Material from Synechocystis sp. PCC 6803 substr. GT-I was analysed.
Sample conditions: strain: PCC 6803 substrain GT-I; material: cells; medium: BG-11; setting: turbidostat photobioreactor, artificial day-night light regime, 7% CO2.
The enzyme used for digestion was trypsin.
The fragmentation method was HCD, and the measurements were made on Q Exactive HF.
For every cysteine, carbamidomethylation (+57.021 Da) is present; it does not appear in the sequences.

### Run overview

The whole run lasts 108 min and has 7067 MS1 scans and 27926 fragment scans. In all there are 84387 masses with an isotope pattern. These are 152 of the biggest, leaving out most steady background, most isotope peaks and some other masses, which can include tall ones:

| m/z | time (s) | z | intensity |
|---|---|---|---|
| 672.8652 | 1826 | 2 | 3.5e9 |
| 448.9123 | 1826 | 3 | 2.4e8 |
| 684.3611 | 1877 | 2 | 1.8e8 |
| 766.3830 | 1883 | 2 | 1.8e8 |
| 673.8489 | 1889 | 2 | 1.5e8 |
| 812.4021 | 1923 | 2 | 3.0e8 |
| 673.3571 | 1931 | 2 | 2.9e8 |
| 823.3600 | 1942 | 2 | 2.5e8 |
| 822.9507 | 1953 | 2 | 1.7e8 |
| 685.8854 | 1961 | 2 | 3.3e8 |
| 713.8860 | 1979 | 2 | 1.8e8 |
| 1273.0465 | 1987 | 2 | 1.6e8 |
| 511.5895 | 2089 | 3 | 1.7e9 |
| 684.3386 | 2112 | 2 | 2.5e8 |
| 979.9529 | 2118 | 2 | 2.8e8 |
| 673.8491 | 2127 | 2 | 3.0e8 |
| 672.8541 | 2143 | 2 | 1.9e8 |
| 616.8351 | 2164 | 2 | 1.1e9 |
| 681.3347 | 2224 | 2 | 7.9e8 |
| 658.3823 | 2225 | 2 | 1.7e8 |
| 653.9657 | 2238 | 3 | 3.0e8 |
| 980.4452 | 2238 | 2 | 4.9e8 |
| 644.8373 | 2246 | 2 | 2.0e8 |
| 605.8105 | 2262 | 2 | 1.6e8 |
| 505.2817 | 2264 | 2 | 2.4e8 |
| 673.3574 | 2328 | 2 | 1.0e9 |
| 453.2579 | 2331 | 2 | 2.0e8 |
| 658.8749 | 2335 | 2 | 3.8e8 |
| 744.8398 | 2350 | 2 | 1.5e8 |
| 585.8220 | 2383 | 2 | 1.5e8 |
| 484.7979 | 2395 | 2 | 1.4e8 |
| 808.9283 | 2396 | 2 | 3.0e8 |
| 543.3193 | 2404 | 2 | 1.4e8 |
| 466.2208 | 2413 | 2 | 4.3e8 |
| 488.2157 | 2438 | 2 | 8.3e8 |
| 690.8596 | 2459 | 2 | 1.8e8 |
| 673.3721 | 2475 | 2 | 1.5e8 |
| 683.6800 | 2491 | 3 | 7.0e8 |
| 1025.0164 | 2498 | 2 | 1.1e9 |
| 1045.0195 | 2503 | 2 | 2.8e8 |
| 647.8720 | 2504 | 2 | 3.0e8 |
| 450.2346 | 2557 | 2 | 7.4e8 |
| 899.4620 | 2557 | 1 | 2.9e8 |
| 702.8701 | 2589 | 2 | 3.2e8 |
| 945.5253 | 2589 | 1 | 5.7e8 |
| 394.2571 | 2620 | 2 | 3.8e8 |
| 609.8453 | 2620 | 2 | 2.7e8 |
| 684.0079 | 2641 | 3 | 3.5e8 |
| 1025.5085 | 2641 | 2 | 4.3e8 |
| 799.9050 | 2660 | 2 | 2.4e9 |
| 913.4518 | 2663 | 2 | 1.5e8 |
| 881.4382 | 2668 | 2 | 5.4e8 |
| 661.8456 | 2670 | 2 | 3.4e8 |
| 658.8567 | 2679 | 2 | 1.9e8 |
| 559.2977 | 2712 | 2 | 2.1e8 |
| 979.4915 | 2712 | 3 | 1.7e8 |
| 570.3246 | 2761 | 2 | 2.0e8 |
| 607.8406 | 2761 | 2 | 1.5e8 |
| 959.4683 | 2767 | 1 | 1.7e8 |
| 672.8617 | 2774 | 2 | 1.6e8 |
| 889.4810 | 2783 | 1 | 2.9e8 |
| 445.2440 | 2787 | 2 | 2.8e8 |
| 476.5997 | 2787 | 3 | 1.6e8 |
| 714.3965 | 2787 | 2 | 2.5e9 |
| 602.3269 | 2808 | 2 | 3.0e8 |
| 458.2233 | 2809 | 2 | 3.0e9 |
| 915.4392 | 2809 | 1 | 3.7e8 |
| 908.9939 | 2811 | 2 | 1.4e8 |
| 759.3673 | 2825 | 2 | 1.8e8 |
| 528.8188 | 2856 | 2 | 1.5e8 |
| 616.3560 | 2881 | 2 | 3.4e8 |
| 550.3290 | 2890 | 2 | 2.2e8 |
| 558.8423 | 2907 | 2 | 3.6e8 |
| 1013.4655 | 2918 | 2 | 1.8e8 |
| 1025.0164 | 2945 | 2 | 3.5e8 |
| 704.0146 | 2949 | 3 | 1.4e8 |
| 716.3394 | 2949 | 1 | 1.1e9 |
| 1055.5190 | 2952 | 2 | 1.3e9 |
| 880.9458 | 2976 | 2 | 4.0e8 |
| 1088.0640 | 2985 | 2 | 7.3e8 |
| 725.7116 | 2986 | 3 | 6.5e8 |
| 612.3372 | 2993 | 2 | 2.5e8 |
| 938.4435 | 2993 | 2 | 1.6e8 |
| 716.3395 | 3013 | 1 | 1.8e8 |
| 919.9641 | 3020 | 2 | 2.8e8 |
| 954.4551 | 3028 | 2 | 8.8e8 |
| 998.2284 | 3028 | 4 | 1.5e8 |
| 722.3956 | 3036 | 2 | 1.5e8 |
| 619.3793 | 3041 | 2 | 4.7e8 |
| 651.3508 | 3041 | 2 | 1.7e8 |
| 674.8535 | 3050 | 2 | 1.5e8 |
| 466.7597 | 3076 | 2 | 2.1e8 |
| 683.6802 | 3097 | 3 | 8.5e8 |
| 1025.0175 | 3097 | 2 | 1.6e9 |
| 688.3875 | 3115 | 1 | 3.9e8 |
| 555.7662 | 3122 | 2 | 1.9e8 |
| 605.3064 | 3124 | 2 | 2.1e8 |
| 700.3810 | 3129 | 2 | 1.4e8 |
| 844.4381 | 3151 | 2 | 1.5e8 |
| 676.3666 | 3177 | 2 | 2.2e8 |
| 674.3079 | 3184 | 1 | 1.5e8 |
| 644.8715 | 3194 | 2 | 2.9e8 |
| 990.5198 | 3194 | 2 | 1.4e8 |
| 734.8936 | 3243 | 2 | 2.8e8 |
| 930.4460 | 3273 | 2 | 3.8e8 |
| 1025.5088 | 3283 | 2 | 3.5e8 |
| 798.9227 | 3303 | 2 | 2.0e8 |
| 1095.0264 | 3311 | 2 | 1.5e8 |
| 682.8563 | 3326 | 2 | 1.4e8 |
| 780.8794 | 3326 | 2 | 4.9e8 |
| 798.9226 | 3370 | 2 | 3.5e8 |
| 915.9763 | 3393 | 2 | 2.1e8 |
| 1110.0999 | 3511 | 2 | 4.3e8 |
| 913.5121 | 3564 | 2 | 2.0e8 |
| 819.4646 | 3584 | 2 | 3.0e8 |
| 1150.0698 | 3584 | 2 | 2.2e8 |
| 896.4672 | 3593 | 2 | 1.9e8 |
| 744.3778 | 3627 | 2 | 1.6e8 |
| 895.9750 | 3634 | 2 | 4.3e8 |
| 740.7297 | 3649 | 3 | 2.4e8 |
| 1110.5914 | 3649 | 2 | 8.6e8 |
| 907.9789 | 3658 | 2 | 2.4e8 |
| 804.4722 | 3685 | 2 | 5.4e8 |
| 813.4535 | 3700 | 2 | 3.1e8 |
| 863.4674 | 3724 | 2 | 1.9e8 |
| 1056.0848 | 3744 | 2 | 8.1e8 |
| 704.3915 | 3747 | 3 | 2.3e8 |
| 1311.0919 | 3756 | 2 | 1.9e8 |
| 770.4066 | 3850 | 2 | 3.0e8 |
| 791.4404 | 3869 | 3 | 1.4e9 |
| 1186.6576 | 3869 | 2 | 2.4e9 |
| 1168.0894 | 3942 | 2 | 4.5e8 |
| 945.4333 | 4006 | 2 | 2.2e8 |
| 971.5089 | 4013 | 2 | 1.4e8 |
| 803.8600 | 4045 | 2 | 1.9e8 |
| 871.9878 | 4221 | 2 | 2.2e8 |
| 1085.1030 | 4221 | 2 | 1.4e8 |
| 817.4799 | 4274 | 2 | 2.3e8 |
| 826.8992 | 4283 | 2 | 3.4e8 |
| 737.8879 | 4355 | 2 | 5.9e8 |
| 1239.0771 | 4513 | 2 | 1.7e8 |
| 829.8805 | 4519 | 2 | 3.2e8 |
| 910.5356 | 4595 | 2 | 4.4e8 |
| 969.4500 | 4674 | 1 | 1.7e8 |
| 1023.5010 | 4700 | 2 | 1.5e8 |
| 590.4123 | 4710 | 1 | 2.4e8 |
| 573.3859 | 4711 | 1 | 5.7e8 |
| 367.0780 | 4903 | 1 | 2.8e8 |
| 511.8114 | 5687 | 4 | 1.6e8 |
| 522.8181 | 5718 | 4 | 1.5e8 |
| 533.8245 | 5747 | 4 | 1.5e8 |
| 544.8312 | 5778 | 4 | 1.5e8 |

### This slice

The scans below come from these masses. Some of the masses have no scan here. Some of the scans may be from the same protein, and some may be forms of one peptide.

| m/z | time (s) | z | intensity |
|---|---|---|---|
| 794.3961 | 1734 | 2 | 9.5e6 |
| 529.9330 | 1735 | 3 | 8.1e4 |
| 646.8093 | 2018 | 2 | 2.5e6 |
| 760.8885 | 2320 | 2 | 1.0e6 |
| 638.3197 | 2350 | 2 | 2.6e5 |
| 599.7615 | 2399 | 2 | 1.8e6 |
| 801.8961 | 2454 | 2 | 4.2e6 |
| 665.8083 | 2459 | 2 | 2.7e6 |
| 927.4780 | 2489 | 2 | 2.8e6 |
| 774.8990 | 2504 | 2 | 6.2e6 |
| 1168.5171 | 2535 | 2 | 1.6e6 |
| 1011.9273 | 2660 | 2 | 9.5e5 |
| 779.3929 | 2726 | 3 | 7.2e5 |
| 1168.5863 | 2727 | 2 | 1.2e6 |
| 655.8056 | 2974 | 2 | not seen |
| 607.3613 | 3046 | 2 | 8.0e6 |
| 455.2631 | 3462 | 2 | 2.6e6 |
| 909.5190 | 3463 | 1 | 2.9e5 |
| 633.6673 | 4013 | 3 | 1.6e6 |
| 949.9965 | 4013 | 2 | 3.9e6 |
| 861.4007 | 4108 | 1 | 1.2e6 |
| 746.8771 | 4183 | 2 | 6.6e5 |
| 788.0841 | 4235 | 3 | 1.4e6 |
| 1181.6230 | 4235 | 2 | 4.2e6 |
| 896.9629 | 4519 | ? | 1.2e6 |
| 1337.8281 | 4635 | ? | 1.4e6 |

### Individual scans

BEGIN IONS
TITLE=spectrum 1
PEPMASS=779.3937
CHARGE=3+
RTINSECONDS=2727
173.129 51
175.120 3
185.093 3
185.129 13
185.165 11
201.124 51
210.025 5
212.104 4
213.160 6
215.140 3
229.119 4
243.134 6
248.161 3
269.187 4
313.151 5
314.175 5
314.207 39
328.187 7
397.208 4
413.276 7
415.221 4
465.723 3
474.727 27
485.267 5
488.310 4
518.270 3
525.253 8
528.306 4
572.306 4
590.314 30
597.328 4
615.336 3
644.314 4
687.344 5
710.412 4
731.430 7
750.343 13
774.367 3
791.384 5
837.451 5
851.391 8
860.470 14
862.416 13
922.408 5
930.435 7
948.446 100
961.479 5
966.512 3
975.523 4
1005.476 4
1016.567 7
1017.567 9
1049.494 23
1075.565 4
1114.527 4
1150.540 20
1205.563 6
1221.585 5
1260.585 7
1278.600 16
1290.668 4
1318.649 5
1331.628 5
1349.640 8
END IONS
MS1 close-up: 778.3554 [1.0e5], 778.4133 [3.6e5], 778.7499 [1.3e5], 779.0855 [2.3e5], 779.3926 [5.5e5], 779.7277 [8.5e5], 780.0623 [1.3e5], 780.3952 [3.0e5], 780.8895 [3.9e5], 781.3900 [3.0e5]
Possible sequences:
* SILVDSISTAAGATTPTCPSGTTK (99%)
Source protein: Slr1931 protein (slr1931, P74483)
Labelled peaks: a2 = 173.129; internal PS = 185.093; internal LV-CO = 185.165; b2 = 201.124; internal LV = 213.160; y2 = 248.161; b3 = 314.207; internal LVD = 328.187; b4 = 413.276; internal LVDS = 415.221; y9-H2O 2+ = 465.723; y9 2+ = 474.727; y10 2+ = 525.253; b5 = 528.306; y6-H2O = 572.306; y6 = 590.314; b6-H2O = 597.328; b6 = 615.336; b7-H2O = 710.412; y7 = 750.343; y8 = 851.391; y9-H2O = 930.435; y9 = 948.446; y10 = 1049.494; y11 = 1150.540; y12 = 1221.585; y13-H2O = 1260.585; y13 = 1278.600; y14-H2O = 1331.628; y14 = 1349.640

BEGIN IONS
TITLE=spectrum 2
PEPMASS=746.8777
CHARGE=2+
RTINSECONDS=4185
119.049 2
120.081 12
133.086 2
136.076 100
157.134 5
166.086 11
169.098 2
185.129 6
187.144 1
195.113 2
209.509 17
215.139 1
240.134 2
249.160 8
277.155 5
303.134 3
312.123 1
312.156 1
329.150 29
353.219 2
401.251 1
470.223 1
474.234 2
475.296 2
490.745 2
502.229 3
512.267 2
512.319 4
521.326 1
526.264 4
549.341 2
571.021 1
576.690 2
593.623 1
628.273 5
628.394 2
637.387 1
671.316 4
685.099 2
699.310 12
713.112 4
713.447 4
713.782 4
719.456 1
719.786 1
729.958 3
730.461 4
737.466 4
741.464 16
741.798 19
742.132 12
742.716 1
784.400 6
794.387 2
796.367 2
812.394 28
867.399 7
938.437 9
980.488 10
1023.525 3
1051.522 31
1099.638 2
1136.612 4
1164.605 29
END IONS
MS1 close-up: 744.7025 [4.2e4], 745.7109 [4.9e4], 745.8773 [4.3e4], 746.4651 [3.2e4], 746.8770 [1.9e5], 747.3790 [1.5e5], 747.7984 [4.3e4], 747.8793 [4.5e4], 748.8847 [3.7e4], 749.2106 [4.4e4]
Possible sequences:
* IAN[+0.9840]FDHLPAALYF (95%)
Source protein: Sll1530 protein (sll1530, P74357)
Labelled peaks: imm(F) = 120.081; imm(Y) = 136.076; a2 = 157.134; y1 = 166.086; internal PA = 169.098; b2 = 185.129; internal PAA = 240.134; internal LY-CO = 249.160; internal LY = 277.155; y2 = 329.150; internal LPAA = 353.219; b9 2+ = 490.745; b10 2+ = 526.264; a6 = 671.316; b6 = 699.310; a7 = 784.400; b7-H2O = 794.387; b7 = 812.394; b9 = 980.488; a10 = 1023.525; b10 = 1051.522; a11 = 1136.612; b11 = 1164.605

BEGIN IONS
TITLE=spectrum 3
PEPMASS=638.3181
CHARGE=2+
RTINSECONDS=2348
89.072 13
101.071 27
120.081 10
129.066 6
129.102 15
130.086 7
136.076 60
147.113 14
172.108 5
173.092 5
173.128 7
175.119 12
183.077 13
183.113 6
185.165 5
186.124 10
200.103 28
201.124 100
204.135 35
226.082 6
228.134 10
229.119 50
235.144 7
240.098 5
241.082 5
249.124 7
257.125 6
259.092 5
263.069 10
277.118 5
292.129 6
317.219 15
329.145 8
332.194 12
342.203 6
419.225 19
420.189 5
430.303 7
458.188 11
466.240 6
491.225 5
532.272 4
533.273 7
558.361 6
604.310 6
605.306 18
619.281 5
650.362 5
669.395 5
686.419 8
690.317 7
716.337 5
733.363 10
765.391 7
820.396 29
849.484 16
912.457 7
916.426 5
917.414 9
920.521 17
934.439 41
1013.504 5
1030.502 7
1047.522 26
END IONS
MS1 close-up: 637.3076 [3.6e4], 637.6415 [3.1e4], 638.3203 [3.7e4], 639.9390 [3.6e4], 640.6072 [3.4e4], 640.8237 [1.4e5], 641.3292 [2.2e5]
Possible sequences:
* DILNSQWSGQK (98%)
Source protein: UPF0053 protein sll0260 (sll0260, P74409)
Labelled peaks: imm(Q) = 101.071; y1-H2O = 129.102; y1-NH3 = 130.086; y1 = 147.113; a2 = 201.124; internal LN = 228.134; b2 = 229.119; y3 = 332.194; b3 = 342.203; y4 = 419.225; y5 = 605.306; y6-NH3 = 716.337; y6 = 733.363; y7 = 820.396; y8-H2O = 916.426; y8-NH3 = 917.414; y8 = 934.439; y9-NH3 = 1030.502; y9 = 1047.522
Probably mixed in: M[+15.9949]DTFDAIYQR, 2+, precursor 638.29. Ions: y1 = 175.119; b2 = 263.069; y3 = 466.240; y5 = 650.362; y6 = 765.391; y7 = 912.457; y8 = 1013.504

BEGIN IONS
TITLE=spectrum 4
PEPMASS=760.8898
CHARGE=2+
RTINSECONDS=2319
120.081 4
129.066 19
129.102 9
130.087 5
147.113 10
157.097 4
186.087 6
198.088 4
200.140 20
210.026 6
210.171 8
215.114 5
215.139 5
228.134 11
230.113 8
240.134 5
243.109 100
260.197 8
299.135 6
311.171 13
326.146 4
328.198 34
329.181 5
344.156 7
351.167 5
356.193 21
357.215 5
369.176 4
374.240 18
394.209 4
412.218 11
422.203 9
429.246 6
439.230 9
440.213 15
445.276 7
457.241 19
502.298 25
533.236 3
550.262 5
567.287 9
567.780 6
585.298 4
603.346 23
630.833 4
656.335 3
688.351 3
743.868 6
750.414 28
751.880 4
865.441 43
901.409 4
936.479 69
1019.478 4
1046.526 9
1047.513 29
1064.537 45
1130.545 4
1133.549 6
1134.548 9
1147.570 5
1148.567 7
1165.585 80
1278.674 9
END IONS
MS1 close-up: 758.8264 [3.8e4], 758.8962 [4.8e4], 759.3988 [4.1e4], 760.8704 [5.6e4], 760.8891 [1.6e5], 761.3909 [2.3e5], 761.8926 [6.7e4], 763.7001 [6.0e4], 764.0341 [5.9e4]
Possible sequences:
* GANLTQADFTGANLK (99%)
Source protein: HglK (hglK, P73963)
Labelled peaks: imm(F) = 120.081; b2 = 129.066; y1-H2O = 129.102; y1-NH3 = 130.087; y1 = 147.113; internal AN = 186.087; internal NL-CO = 200.140; a3 = 215.114; internal LT = 215.139; internal NL = 228.134; internal TQ = 230.113; b3 = 243.109; y2 = 260.197; internal NLT-H2O = 311.171; a4 = 328.198; internal NLT = 329.181; internal TGAN = 344.156; b4 = 356.193; y3-NH3 = 357.215; y3 = 374.240; a5 = 429.246; b5-H2O = 439.230; b5-NH3 = 440.213; y4 = 445.276; b5 = 457.241; y5 = 502.298; b6-H2O = 567.287; b6 = 585.298; y6 = 603.346; y12-H2O 2+ = 630.833; b7 = 656.335; y13-NH3 2+ = 688.351; y7 = 750.414; precursor-H2O 2+ = 751.880; y8 = 865.441; b9-NH3 = 901.409; y9 = 936.479; b10 = 1019.478; y10-H2O = 1046.526; y10-NH3 = 1047.513; y10 = 1064.537; y11-H2O = 1147.570; y11-NH3 = 1148.567; y11 = 1165.585; y12 = 1278.674

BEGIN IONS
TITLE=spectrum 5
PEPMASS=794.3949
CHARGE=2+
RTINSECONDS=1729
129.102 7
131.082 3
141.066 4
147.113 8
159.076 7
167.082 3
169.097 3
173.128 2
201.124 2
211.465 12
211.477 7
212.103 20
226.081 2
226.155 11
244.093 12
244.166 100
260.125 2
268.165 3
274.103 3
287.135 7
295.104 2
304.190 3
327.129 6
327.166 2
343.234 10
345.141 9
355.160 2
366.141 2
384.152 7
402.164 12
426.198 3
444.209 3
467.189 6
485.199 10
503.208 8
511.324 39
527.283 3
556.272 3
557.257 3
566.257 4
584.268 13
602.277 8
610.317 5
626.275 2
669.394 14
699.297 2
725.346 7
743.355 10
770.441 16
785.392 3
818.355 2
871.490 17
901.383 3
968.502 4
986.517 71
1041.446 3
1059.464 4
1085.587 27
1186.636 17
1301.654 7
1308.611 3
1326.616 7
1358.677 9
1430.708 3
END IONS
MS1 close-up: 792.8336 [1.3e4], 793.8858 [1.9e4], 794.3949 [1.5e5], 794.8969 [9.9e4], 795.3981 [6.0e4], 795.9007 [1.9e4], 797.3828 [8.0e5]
Possible sequences:
* GTAGDTVDTTGTPAVPK (99%)
Source protein: Slr0442 protein (slr0442, P74375)
Labelled peaks: y1-H2O = 129.102; a2 = 131.082; b2-H2O = 141.066; y1 = 147.113; b2 = 159.076; internal PA = 169.097; internal TV-CO = 173.128; internal TV = 201.124; b3-H2O = 212.103; y2-H2O = 226.155; internal AGD = 244.093; y2 = 244.166; internal TTG = 260.125; internal PAV = 268.165; internal GDT = 274.103; b4 = 287.135; internal GTPA = 327.166; y3 = 343.234; internal TAGD = 345.141; b5-H2O = 384.152; b5 = 402.164; b6-H2O = 485.199; b6 = 503.208; y5 = 511.324; b7-H2O = 584.268; b7 = 602.277; y7 = 669.394; b8-H2O = 699.297; y8 = 770.441; precursor-H2O 2+ = 785.392; b9 = 818.355; y9 = 871.490; b10-H2O = 901.383; y10-H2O = 968.502; y10 = 986.517; b12-H2O = 1059.464; y11 = 1085.587; y12 = 1186.636; y13 = 1301.654; b15-H2O = 1326.616; y14 = 1358.677

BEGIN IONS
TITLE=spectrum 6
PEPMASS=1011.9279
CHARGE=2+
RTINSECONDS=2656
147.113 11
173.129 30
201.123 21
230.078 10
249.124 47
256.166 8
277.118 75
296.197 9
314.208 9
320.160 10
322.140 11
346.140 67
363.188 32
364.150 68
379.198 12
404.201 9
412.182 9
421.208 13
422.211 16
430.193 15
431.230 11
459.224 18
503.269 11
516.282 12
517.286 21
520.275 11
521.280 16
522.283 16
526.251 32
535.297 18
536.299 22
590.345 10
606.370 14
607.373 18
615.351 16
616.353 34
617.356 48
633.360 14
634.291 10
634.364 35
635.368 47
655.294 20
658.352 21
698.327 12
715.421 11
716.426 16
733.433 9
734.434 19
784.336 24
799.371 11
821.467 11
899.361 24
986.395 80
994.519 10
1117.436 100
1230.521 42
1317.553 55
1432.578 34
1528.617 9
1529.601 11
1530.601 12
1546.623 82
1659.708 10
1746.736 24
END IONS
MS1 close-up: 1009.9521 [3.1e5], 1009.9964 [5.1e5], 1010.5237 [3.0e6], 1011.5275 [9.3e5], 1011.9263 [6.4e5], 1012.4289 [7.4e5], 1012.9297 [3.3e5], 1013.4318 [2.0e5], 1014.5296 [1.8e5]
Possible sequences:
* FESINDSLMSDEEYSEK (99%)
Source protein: Slr0727 protein (slr0727, P72671)
Labelled peaks: y1 = 147.113; internal SI-CO = 173.129; internal SI = 201.123; internal ND = 230.078; a2 = 249.124; b2 = 277.118; b3-H2O = 346.140; y3 = 363.188; b3 = 364.150; internal SIND = 430.193; b4-H2O = 459.224; y4 = 526.251; y5 = 655.294; y6 = 784.336; y7 = 899.361; y8 = 986.395; y9 = 1117.436; y10 = 1230.521; y11 = 1317.553; y12 = 1432.578; y13-H2O = 1528.617; y13-NH3 = 1529.601; y13-NH3 isotope = 1530.601; y13 = 1546.623; y14 = 1659.708; y15 = 1746.736

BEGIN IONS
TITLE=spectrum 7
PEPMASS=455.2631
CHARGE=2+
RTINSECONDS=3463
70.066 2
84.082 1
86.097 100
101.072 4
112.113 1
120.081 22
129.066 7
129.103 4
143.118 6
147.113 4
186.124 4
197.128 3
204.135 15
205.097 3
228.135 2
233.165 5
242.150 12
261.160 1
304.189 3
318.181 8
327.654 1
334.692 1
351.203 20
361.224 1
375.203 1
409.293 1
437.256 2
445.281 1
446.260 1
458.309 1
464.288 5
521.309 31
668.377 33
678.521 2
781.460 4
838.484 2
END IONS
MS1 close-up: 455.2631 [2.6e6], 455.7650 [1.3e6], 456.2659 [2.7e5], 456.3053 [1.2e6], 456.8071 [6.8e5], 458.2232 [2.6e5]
Possible sequences:
* AGLFGLFGK (99%)
Source protein: Sll1911 protein (sll1911, P73253)
Labelled peaks: imm(K-NH3) = 84.082; imm(L/I) = 86.097; a2 = 101.072; imm(F) = 120.081; b2 = 129.066; y1-H2O = 129.103; y1 = 147.113; y2-H2O = 186.124; y2 = 204.135; internal FG = 205.097; b3 = 242.150; y5 2+ = 261.160; internal GLF = 318.181; y6 2+ = 334.692; y3 = 351.203; internal GLFG = 375.203; precursor-H2O 2+ = 446.260; y4 = 464.288; y5 = 521.309; y6 = 668.377; y7 = 781.460; y8 = 838.484

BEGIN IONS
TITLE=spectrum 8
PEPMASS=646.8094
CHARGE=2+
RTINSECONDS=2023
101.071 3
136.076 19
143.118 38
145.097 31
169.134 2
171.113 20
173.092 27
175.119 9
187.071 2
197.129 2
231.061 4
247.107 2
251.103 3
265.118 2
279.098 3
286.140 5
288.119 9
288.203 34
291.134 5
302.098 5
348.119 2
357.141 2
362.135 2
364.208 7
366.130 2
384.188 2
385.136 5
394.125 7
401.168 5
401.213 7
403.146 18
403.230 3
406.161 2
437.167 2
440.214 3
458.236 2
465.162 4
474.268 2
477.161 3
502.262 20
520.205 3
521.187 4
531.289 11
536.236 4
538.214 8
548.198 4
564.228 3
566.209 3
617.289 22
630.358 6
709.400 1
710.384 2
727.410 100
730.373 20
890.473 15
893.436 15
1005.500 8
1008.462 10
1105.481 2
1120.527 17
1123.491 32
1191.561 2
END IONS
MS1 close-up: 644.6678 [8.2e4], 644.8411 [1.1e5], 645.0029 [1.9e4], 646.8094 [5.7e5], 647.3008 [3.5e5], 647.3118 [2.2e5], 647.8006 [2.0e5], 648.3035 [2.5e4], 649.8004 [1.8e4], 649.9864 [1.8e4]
Possible sequences:
* TADDYPVGADIR (99%)
Source protein: Sll1530 protein (sll1530, P74357)
Labelled peaks: imm(Y) = 136.076; a2 = 145.097; internal PV-CO = 169.134; b2 = 173.092; y1 = 175.119; internal AD = 187.071; internal PV = 197.129; internal DD = 231.061; internal DY-CO = 251.103; internal DY = 279.098; b3 = 288.119; y2 = 288.203; internal ADD = 302.098; y7 2+ = 364.208; b4-H2O = 385.136; internal DDY = 394.125; b4 = 403.146; y3 = 403.230; internal PVGAD = 440.214; internal ADDY = 465.162; y4 = 474.268; y5 = 531.289; a5 = 538.214; b5-H2O = 548.198; b5 = 566.209; y6 = 630.358; y7-H2O = 709.400; y7-NH3 = 710.384; y7 = 727.410; y8 = 890.473; y9 = 1005.500; y10 = 1120.527; y11 = 1191.561
Probably mixed in: AVDDYIDTPER, 2+, precursor 647.30. Ions: b2 = 171.113; b3 = 286.140; b4 = 401.168; y3 = 401.213; y4 = 502.262; b5 = 564.228; y5 = 617.289; y6 = 730.373; y7 = 893.436; y8 = 1008.462; y9 = 1123.491

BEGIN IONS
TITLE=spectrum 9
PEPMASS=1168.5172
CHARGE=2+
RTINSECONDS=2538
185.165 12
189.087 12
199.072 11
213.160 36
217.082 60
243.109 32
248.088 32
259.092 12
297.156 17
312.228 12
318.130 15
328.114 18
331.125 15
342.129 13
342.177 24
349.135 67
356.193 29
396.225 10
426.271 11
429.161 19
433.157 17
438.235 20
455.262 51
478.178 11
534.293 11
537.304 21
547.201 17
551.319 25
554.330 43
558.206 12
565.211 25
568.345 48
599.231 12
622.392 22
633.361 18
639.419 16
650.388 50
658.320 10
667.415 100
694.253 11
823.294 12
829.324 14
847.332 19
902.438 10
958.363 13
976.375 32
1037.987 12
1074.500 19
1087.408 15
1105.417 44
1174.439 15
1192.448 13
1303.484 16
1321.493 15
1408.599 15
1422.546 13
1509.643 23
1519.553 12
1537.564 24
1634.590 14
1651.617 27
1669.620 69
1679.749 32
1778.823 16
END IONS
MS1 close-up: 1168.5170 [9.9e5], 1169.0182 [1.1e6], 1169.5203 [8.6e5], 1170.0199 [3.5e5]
Possible sequences:
* VLVNQLPEDSSTTEEESETDN (99%)
Source protein: UPF0053 protein sll0260 (sll0260, P74409)
Labelled peaks: a2 = 185.165; b2 = 213.160; y2 = 248.088; b3 = 312.228; internal SET = 318.130; y3-H2O = 331.125; internal PED = 342.129; internal VNQ = 342.177; y3 = 349.135; internal NQL = 356.193; b4 = 426.271; internal PEDS = 429.161; internal SETD = 433.157; internal LVNQ = 455.262; y4 = 478.178; b5-NH3 = 537.304; y5-H2O = 547.201; b5 = 554.330; y5 = 565.211; a6 = 639.419; b6-NH3 = 650.388; b6 = 667.415; y6 = 694.253; y7 = 823.294; y15-H2O = 1651.617; y15 = 1669.620

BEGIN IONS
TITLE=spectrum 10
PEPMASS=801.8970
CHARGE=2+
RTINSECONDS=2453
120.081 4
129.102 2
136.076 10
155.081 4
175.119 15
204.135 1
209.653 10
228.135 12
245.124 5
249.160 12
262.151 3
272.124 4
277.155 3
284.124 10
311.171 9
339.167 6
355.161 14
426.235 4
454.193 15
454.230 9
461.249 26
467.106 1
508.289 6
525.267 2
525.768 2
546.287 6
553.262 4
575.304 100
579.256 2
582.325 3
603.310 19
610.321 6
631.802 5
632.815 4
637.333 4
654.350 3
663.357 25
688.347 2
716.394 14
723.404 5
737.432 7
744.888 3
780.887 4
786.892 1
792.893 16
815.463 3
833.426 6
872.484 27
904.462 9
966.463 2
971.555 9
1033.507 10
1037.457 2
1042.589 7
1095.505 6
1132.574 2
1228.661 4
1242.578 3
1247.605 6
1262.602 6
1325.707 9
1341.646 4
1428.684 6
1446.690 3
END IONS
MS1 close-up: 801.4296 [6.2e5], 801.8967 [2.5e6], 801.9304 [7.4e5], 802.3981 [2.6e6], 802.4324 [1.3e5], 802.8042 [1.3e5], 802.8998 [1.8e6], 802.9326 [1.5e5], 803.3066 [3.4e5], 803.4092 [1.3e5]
Possible sequences:
* [-17.0265]-QAGVDVEAGREFVSR (99%)
Source protein: Phosphoribosylformylglycinamidine cyclo-ligase (purM, Q55422)
Labelled peaks: imm(F) = 120.081; a2 = 155.081; y1 = 175.119; internal AGV = 228.135; y2-NH3 = 245.124; y2 = 262.151; internal GVD = 272.124; a4 = 311.171; b4 = 339.167; b5 = 454.193; y8 2+ = 461.249; y4 = 508.289; a6 = 525.267; y9 2+ = 525.768; b6 = 553.262; y10 2+ = 575.304; y11 2+ = 632.815; y5 = 637.333; precursor-H2O 2+ = 792.893; y7-NH3 = 833.426; y8-NH3 = 904.462; b10 = 966.463; y9-NH3 = 1033.507; b11 = 1095.505; y10-NH3 = 1132.574; b12 = 1242.578; y11-NH3 = 1247.605; b13 = 1341.646; b14 = 1428.684

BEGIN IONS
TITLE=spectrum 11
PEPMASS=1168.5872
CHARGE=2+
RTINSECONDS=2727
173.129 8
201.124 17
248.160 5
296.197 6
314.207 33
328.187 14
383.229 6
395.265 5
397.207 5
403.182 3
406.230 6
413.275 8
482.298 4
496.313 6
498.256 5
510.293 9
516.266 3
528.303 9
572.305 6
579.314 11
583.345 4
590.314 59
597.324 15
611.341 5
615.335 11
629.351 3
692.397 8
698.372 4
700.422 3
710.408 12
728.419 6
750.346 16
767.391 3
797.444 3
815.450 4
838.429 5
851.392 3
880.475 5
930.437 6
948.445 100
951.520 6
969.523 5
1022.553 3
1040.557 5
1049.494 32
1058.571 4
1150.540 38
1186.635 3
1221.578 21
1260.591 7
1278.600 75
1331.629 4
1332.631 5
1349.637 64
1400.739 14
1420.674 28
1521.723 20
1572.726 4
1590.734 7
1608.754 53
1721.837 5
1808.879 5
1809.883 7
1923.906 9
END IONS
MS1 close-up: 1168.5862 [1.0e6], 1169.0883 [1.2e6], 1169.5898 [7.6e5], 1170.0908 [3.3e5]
The same neutral mass as scan 1, at another charge and at about the same time. Shared peaks include scan 1's y7, y8, y9, y10, y11, y12, y13 and y14.
Possible sequences:
* SILVDSISTAAGATTPTCPSGTTK (99%)
Source protein: Slr1931 protein (slr1931, P74483)
Labelled peaks: a2 = 173.129; b2 = 201.124; y2 = 248.160; b3-H2O = 296.197; b3 = 314.207; internal LVD = 328.187; b4-H2O = 395.265; internal DSIS = 403.182; y4 = 406.230; b4 = 413.275; b5-H2O = 510.293; b5 = 528.303; y6-H2O = 572.305; y6 = 590.314; b6-H2O = 597.324; b6 = 615.335; a7 = 700.422; b7-H2O = 710.408; b7 = 728.419; y7 = 750.346; b8-H2O = 797.444; b8 = 815.450; y8 = 851.392; y9-H2O = 930.437; y9 = 948.445; b10-H2O = 969.523; b11-H2O = 1040.557; y10 = 1049.494; b11 = 1058.571; y11 = 1150.540; b13 = 1186.635; y12 = 1221.578; y13-H2O = 1260.591; y13 = 1278.600; y14-H2O = 1331.629; y14-H2O isotope = 1332.631; y14 = 1349.637; y15 = 1420.674; y16 = 1521.723; y17-H2O = 1590.734; y17 = 1608.754; y18 = 1721.837; y19 = 1808.879; y19 isotope = 1809.883; y20 = 1923.906

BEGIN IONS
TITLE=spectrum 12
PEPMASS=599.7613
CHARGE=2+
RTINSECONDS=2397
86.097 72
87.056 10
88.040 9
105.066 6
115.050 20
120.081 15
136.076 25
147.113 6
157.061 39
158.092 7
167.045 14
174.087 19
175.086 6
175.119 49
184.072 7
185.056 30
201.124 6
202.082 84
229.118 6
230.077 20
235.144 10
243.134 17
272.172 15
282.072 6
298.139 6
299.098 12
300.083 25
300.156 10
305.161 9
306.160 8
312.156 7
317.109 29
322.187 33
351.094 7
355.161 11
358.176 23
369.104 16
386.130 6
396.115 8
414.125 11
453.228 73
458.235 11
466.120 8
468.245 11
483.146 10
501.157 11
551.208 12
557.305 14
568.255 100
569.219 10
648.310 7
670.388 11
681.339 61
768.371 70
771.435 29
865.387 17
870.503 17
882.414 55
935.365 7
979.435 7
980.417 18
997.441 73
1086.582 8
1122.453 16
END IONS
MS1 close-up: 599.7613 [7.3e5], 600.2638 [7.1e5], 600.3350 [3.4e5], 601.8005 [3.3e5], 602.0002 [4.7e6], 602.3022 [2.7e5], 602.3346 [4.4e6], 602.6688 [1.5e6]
Possible sequences:
* SNDNSLDMFR (99%)
Source protein: Sll1911 protein (sll1911, P73253)
Labelled peaks: imm(L/I) = 86.097; imm(N) = 87.056; imm(D) = 88.040; imm(F) = 120.081; y1-NH3 = 158.092; a2 = 174.087; y1 = 175.119; b2-H2O = 184.072; b2-NH3 = 185.056; internal SL = 201.124; b2 = 202.082; internal LD = 229.118; internal ND = 230.077; b3-H2O = 299.098; b3-NH3 = 300.083; y2-NH3 = 305.161; b3 = 317.109; y2 = 322.187; b4-NH3 = 414.125; y3 = 453.228; b5-NH3 = 501.157; y4 = 568.255; y5 = 681.339; y6 = 768.371; y7-NH3 = 865.387; y7 = 882.414; y8-H2O = 979.435; y8-NH3 = 980.417; y8 = 997.441

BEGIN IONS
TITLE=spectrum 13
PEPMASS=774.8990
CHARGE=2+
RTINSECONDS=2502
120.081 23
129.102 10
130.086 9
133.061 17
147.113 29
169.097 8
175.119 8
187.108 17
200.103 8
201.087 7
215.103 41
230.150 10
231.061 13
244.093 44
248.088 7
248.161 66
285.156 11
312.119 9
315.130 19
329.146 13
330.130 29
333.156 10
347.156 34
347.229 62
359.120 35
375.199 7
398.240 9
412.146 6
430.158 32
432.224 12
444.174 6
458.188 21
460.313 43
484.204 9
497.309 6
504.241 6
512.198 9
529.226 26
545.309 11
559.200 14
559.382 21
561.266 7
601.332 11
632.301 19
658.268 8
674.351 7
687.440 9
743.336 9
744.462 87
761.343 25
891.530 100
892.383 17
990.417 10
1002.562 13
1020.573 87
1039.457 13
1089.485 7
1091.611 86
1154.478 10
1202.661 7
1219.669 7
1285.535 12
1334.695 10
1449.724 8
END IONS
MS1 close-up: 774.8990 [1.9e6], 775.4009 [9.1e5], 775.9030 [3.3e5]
Possible sequences:
* VDDQAEFGQVIVTK (99%)
Source protein: Sll1892 protein (sll1892, P74107)
Labelled peaks: imm(F) = 120.081; y1-H2O = 129.102; y1-NH3 = 130.086; y1 = 147.113; a2 = 187.108; internal QA = 200.103; internal AE = 201.087; b2 = 215.103; y2-H2O = 230.150; internal DD = 231.061; internal DQ = 244.093; y2 = 248.161; internal GQV = 285.156; b3-H2O = 312.119; internal DQA = 315.130; internal QAE = 329.146; b3 = 330.130; internal FGQ = 333.156; y3 = 347.229; internal DDQ = 359.120; internal GQVI = 398.240; internal DDQA = 430.158; internal FGQV = 432.224; internal DQAE = 444.174; b4 = 458.188; y4 = 460.313; b5-NH3 = 512.198; b5 = 529.226; y5 = 559.382; y11-H2O 2+ = 601.332; b6 = 658.268; y6 = 687.440; y7 = 744.462; y8 = 891.530; b9 = 990.417; y9-H2O = 1002.562; y9 = 1020.573; b10 = 1089.485; y10 = 1091.611; y11 = 1219.669; y12 = 1334.695; y13 = 1449.724
Probably mixed in: LGEVHEGESTMDFMEQEAER, 3+, precursor 775.33. Ions: y1 = 175.119; y3 = 375.199; y4 = 504.241; y5 = 632.301; y6 = 761.343; y7 = 892.383; y8 = 1039.457; y9 = 1154.478; b12 = 1285.535

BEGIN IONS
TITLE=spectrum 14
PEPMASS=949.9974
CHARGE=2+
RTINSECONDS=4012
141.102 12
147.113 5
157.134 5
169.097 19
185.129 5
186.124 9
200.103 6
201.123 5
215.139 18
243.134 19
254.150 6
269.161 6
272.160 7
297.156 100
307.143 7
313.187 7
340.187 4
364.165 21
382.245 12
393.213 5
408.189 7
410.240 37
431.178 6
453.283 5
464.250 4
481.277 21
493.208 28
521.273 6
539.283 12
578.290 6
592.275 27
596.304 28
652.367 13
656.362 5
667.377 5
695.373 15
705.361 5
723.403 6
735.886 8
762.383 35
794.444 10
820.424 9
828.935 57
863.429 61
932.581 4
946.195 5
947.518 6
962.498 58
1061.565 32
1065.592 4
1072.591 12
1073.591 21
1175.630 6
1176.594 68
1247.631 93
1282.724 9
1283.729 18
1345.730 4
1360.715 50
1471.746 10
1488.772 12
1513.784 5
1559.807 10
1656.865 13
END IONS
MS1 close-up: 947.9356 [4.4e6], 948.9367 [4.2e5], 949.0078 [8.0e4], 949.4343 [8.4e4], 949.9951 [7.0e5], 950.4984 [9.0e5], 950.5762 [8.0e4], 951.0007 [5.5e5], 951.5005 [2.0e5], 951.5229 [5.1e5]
Possible sequences:
* LEPAQLADVVTGIVEGCK (99%)
Source protein: Phosphoribosylformylglycinamidine cyclo-ligase (purM, Q55422)
Labelled peaks: internal PA-CO = 141.102; y1 = 147.113; internal LA-CO = 157.134; internal PA = 169.097; internal LA = 185.129; internal AQ = 200.103; internal VT = 201.123; a2 = 215.139; b2 = 243.134; internal TGI-H2O = 254.150; internal TGI = 272.160; internal PAQ = 297.156; y2 = 307.143; internal AQL = 313.187; b3 = 340.187; y3 = 364.165; b4-H2O = 393.213; internal PAQL = 410.240; internal PAQLA = 481.277; y4 = 493.208; b5-H2O = 521.273; b5 = 539.283; y5 = 592.275; internal PAQLAD = 596.304; b6 = 652.367; y6 = 705.361; b7 = 723.403; y14-H2O 2+ = 735.886; y7 = 762.383; b8-H2O = 820.424; y16 2+ = 828.935; y8 = 863.429; y9 = 962.498; y10 = 1061.565; y11 = 1176.594; y12 = 1247.631; y13 = 1360.715; y14-NH3 = 1471.746; y14 = 1488.772; y15 = 1559.807; y16 = 1656.865

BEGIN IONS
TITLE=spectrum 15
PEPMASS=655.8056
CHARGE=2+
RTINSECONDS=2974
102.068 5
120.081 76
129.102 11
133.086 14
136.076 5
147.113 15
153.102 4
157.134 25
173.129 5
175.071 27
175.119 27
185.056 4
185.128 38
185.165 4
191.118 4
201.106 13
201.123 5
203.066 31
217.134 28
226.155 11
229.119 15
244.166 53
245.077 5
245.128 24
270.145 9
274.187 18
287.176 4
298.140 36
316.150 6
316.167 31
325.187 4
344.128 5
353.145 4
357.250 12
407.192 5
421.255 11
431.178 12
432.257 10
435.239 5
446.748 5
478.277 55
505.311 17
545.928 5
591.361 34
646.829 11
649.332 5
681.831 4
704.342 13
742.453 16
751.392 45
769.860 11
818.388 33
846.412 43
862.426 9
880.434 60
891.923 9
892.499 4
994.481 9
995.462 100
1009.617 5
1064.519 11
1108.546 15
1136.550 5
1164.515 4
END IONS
Possible sequences:
* DSLDECLGFVR (99%)
Source protein: UPF0053 protein sll0260 (sll0260, P74409)
Labelled peaks: imm(F) = 120.081; internal SL-CO = 173.129; a2 = 175.071; y1 = 175.119; b2-H2O = 185.056; internal SL = 201.123; b2 = 203.066; internal LD = 229.119; internal DE = 245.077; y2 = 274.187; b3-H2O = 298.140; b3 = 316.150; y3 = 421.255; b4 = 431.178; y4 = 478.277; y5 = 591.361; y6 = 751.392; y7-H2O = 862.426; y7 = 880.434; y8 = 995.462; y9 = 1108.546

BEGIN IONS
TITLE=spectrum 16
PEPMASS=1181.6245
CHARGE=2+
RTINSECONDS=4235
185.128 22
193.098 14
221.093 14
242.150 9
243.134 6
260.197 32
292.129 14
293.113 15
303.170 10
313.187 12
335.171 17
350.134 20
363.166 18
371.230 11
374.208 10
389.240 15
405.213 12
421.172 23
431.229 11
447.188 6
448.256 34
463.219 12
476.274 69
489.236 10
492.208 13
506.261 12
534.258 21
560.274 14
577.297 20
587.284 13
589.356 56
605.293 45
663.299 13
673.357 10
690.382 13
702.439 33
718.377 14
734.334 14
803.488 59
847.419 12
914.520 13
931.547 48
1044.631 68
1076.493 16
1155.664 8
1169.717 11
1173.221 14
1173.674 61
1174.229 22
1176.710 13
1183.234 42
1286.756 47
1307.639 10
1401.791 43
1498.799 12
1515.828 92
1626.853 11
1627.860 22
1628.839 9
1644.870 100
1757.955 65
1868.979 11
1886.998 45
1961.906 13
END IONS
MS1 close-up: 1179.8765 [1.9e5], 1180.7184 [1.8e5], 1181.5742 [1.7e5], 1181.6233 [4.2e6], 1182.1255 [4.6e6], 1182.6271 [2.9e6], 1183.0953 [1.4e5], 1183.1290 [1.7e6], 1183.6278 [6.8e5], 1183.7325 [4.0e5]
Possible sequences:
* LAAGYELENDLELQTLLSELK (99%)
Source protein: Slr0680 protein (slr0680, P72944)
Labelled peaks: b2 = 185.128; internal GY-CO = 193.098; internal GY = 221.093; internal LQ = 242.150; internal EL = 243.134; y2 = 260.197; internal AGY = 292.129; internal YE = 293.113; b4 = 313.187; internal GYE = 350.134; internal AAGY = 363.166; y3-H2O = 371.230; y3 = 389.240; internal AGYE = 421.172; internal GYEL = 463.219; y4 = 476.274; a6 = 577.297; b6-H2O = 587.284; y5 = 589.356; b6 = 605.293; a7 = 690.382; y6 = 702.439; b7 = 718.377; y7 = 803.488; b8 = 847.419; y8-NH3 = 914.520; y8 = 931.547; y9 = 1044.631; b10 = 1076.493; y10-H2O = 1155.664; y10 = 1173.674; y11 = 1286.756; y12 = 1401.791; y13-NH3 = 1498.799; y13 = 1515.828; y14-H2O = 1626.853; y14 = 1644.870; y15 = 1757.955; b17-H2O = 1868.979

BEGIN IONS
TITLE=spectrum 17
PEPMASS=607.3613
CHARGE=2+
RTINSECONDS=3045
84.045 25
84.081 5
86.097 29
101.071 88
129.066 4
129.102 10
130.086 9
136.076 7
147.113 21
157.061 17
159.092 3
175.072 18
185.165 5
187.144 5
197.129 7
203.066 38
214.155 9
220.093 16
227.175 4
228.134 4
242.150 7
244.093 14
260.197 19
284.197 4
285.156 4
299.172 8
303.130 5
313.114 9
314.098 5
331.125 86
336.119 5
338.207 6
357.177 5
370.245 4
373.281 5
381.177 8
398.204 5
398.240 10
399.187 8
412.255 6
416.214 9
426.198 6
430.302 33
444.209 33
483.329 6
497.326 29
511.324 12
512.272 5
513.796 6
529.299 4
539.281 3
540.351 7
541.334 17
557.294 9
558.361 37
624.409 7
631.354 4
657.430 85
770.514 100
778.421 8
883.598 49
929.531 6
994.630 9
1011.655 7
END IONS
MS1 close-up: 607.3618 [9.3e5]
Possible sequences:
* SDQLLVQGLLK (99%)
Source protein: CheY subfamily (sll1292, P73175)
Labelled peaks: imm(Q-NH3) = 84.045; imm(K-NH3) = 84.081; imm(L/I) = 86.097; imm(Q) = 101.071; y1-H2O = 129.102; y1-NH3 = 130.086; y1 = 147.113; a2 = 175.072; b2 = 203.066; internal QL-CO = 214.155; internal LL = 227.175; internal VQ = 228.134; internal QL = 242.150; internal DQ = 244.093; y2 = 260.197; internal GLL = 284.197; internal VQG = 285.156; internal QGL = 299.172; a3 = 303.130; b3-H2O = 313.114; b3-NH3 = 314.098; b3 = 331.125; internal DQL = 357.177; y3 = 373.281; internal LVQG = 398.240; internal QGLL = 412.255; a4 = 416.214; b4-H2O = 426.198; y4 = 430.302; b4 = 444.209; a5 = 529.299; b5-H2O = 539.281; y5-NH3 = 541.334; b5 = 557.294; y5 = 558.361; y6 = 657.430; y7 = 770.514; y8 = 883.598; y9-NH3 = 994.630; y9 = 1011.655

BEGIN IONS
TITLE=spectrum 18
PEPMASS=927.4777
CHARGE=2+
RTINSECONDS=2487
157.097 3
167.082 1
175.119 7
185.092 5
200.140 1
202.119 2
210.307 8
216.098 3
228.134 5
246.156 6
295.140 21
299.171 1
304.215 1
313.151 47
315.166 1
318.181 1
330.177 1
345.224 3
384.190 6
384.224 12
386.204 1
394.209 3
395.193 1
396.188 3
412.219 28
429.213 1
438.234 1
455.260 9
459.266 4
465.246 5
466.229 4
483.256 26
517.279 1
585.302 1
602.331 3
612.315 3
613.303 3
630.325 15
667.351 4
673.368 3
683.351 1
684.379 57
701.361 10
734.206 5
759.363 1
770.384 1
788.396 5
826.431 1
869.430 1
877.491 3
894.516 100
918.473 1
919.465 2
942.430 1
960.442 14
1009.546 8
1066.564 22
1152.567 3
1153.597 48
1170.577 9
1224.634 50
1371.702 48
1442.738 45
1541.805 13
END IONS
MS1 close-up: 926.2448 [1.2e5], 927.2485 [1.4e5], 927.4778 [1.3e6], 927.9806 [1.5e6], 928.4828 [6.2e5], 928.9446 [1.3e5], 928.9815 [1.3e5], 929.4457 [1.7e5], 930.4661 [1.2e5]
Possible sequences:
* SPQWMSKVGLEWLHR (90%)
Source protein: Slr5055 protein (slr5055, Q6ZES5)
Labelled peaks: a2 = 157.097; b2-H2O = 167.082; y1 = 175.119; b2 = 185.092; b3-H2O = 295.140; b3 = 313.151; b11-H2O 2+ = 613.303; y13-H2O 2+ = 826.431; precursor-H2O 2+ = 918.473; y12 = 1541.805

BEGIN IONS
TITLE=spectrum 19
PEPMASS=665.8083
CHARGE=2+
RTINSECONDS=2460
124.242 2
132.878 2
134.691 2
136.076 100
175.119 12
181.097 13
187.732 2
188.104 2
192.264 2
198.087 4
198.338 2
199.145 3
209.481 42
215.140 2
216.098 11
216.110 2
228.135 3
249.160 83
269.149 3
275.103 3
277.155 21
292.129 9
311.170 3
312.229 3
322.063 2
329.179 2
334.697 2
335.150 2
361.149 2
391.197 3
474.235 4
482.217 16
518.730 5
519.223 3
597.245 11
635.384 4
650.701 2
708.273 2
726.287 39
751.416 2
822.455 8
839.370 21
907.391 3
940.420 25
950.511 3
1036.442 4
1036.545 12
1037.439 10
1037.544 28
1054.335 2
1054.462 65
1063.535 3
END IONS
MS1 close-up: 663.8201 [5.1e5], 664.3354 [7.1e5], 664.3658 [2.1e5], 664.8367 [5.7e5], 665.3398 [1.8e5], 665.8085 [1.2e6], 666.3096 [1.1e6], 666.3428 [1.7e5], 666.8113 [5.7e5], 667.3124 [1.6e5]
Possible sequences:
* YINTIEDFCR (99%)
Source protein: Slr0727 protein (slr0727, P72671)
Labelled peaks: imm(Y) = 136.076; y1 = 175.119; internal NT-CO = 188.104; internal NT-H2O = 198.087; internal TI = 215.140; internal NT = 216.098; internal IN = 228.135; a2 = 249.160; b2 = 277.155; internal INT-H2O = 311.170; internal INT = 329.179; y2 = 335.150; b3 = 391.197; b4-H2O = 474.235; y3 = 482.217; y8-H2O 2+ = 518.730; y8-NH3 2+ = 519.223; y4 = 597.245; y5-H2O = 708.273; y5 = 726.287; y6 = 839.370; y7 = 940.420; y8-H2O = 1036.442; y8-NH3 = 1037.439; y8 = 1054.462

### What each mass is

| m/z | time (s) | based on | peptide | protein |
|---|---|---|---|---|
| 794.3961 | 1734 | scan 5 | GTAGDTVDTTGTPAVPK | Slr0442 protein (P74375) |
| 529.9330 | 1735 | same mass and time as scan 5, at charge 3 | GTAGDTVDTTGTPAVPK | Slr0442 protein (P74375) |
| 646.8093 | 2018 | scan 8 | TADDYPVGADIR | Sll1530 protein (P74357) |
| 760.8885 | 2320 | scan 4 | GANLTQADFTGANLK | hglK |
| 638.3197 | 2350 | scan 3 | DILNSQWSGQK | sll0260 |
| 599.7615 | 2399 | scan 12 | SNDNSLDMFR | Sll1911 protein (P73253) |
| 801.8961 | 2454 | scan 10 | [-17.0265]-QAGVDVEAGREFVSR | purM |
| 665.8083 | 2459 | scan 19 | YINTIEDFCR | Slr0727 protein (P72671) |
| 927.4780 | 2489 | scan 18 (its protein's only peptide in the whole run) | SPQWMSKVGLEWLHR | Slr5055 protein (Q6ZES5) (rests on one peptide) |
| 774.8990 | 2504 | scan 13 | VDDQAEFGQVIVTK | Sll1892 protein (P74107) |
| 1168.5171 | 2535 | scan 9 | VLVNQLPEDSSTTEEESETDN | sll0260 |
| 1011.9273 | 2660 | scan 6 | FESINDSLMSDEEYSEK | Slr0727 protein (P72671) |
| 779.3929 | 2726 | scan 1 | SILVDSISTAAGATTPTCPSGTTK | Slr1931 protein (P74483) |
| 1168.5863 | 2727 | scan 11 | SILVDSISTAAGATTPTCPSGTTK | Slr1931 protein (P74483) |
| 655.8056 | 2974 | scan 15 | DSLDECLGFVR | sll0260 |
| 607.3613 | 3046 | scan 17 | SDQLLVQGLLK | CheY subfamily (P73175) |
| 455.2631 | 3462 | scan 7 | AGLFGLFGK | Sll1911 protein (P73253) |
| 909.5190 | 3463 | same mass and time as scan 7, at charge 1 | AGLFGLFGK | Sll1911 protein (P73253) |
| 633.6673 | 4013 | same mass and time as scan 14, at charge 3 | LEPAQLADVVTGIVEGCK | purM |
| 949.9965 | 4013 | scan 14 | LEPAQLADVVTGIVEGCK | purM |
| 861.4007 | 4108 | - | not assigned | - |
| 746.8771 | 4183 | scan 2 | IAN[+0.9840]FDHLPAALYF | Sll1530 protein (P74357) |
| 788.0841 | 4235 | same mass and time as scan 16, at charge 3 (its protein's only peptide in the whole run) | LAAGYELENDLELQTLLSELK | Slr0680 protein (P72944) (rests on one peptide) |
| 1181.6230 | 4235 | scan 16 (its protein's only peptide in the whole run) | LAAGYELENDLELQTLLSELK | Slr0680 protein (P72944) (rests on one peptide) |
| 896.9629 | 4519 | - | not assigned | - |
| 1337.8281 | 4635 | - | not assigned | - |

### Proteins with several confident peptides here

- Scans 2 and 8: 2 peptides of Sll1530 protein (sll1530, P74357). These scans cover residues 232-243 and 374-386 of its 386 residues.
- Scans 3, 9 and 15: 3 peptides of UPF0053 protein sll0260 (sll0260, P74409). These scans cover residues 257-267, 270-280 and 428-448 of its 448 residues.
- Scans 6 and 19: 2 peptides of Slr0727 protein (slr0727, P72671). These scans cover residues 140-149 and 155-171 of its 324 residues.
- Scans 7 and 12: 2 peptides of Sll1911 protein (sll1911, P73253). These scans cover residues 2-10 and 111-120 of its 128 residues.
- Scans 10 and 14: 2 peptides of Phosphoribosylformylglycinamidine cyclo-ligase (purM, Q55422). These scans cover residues 5-19 and 108-125 of its 341 residues.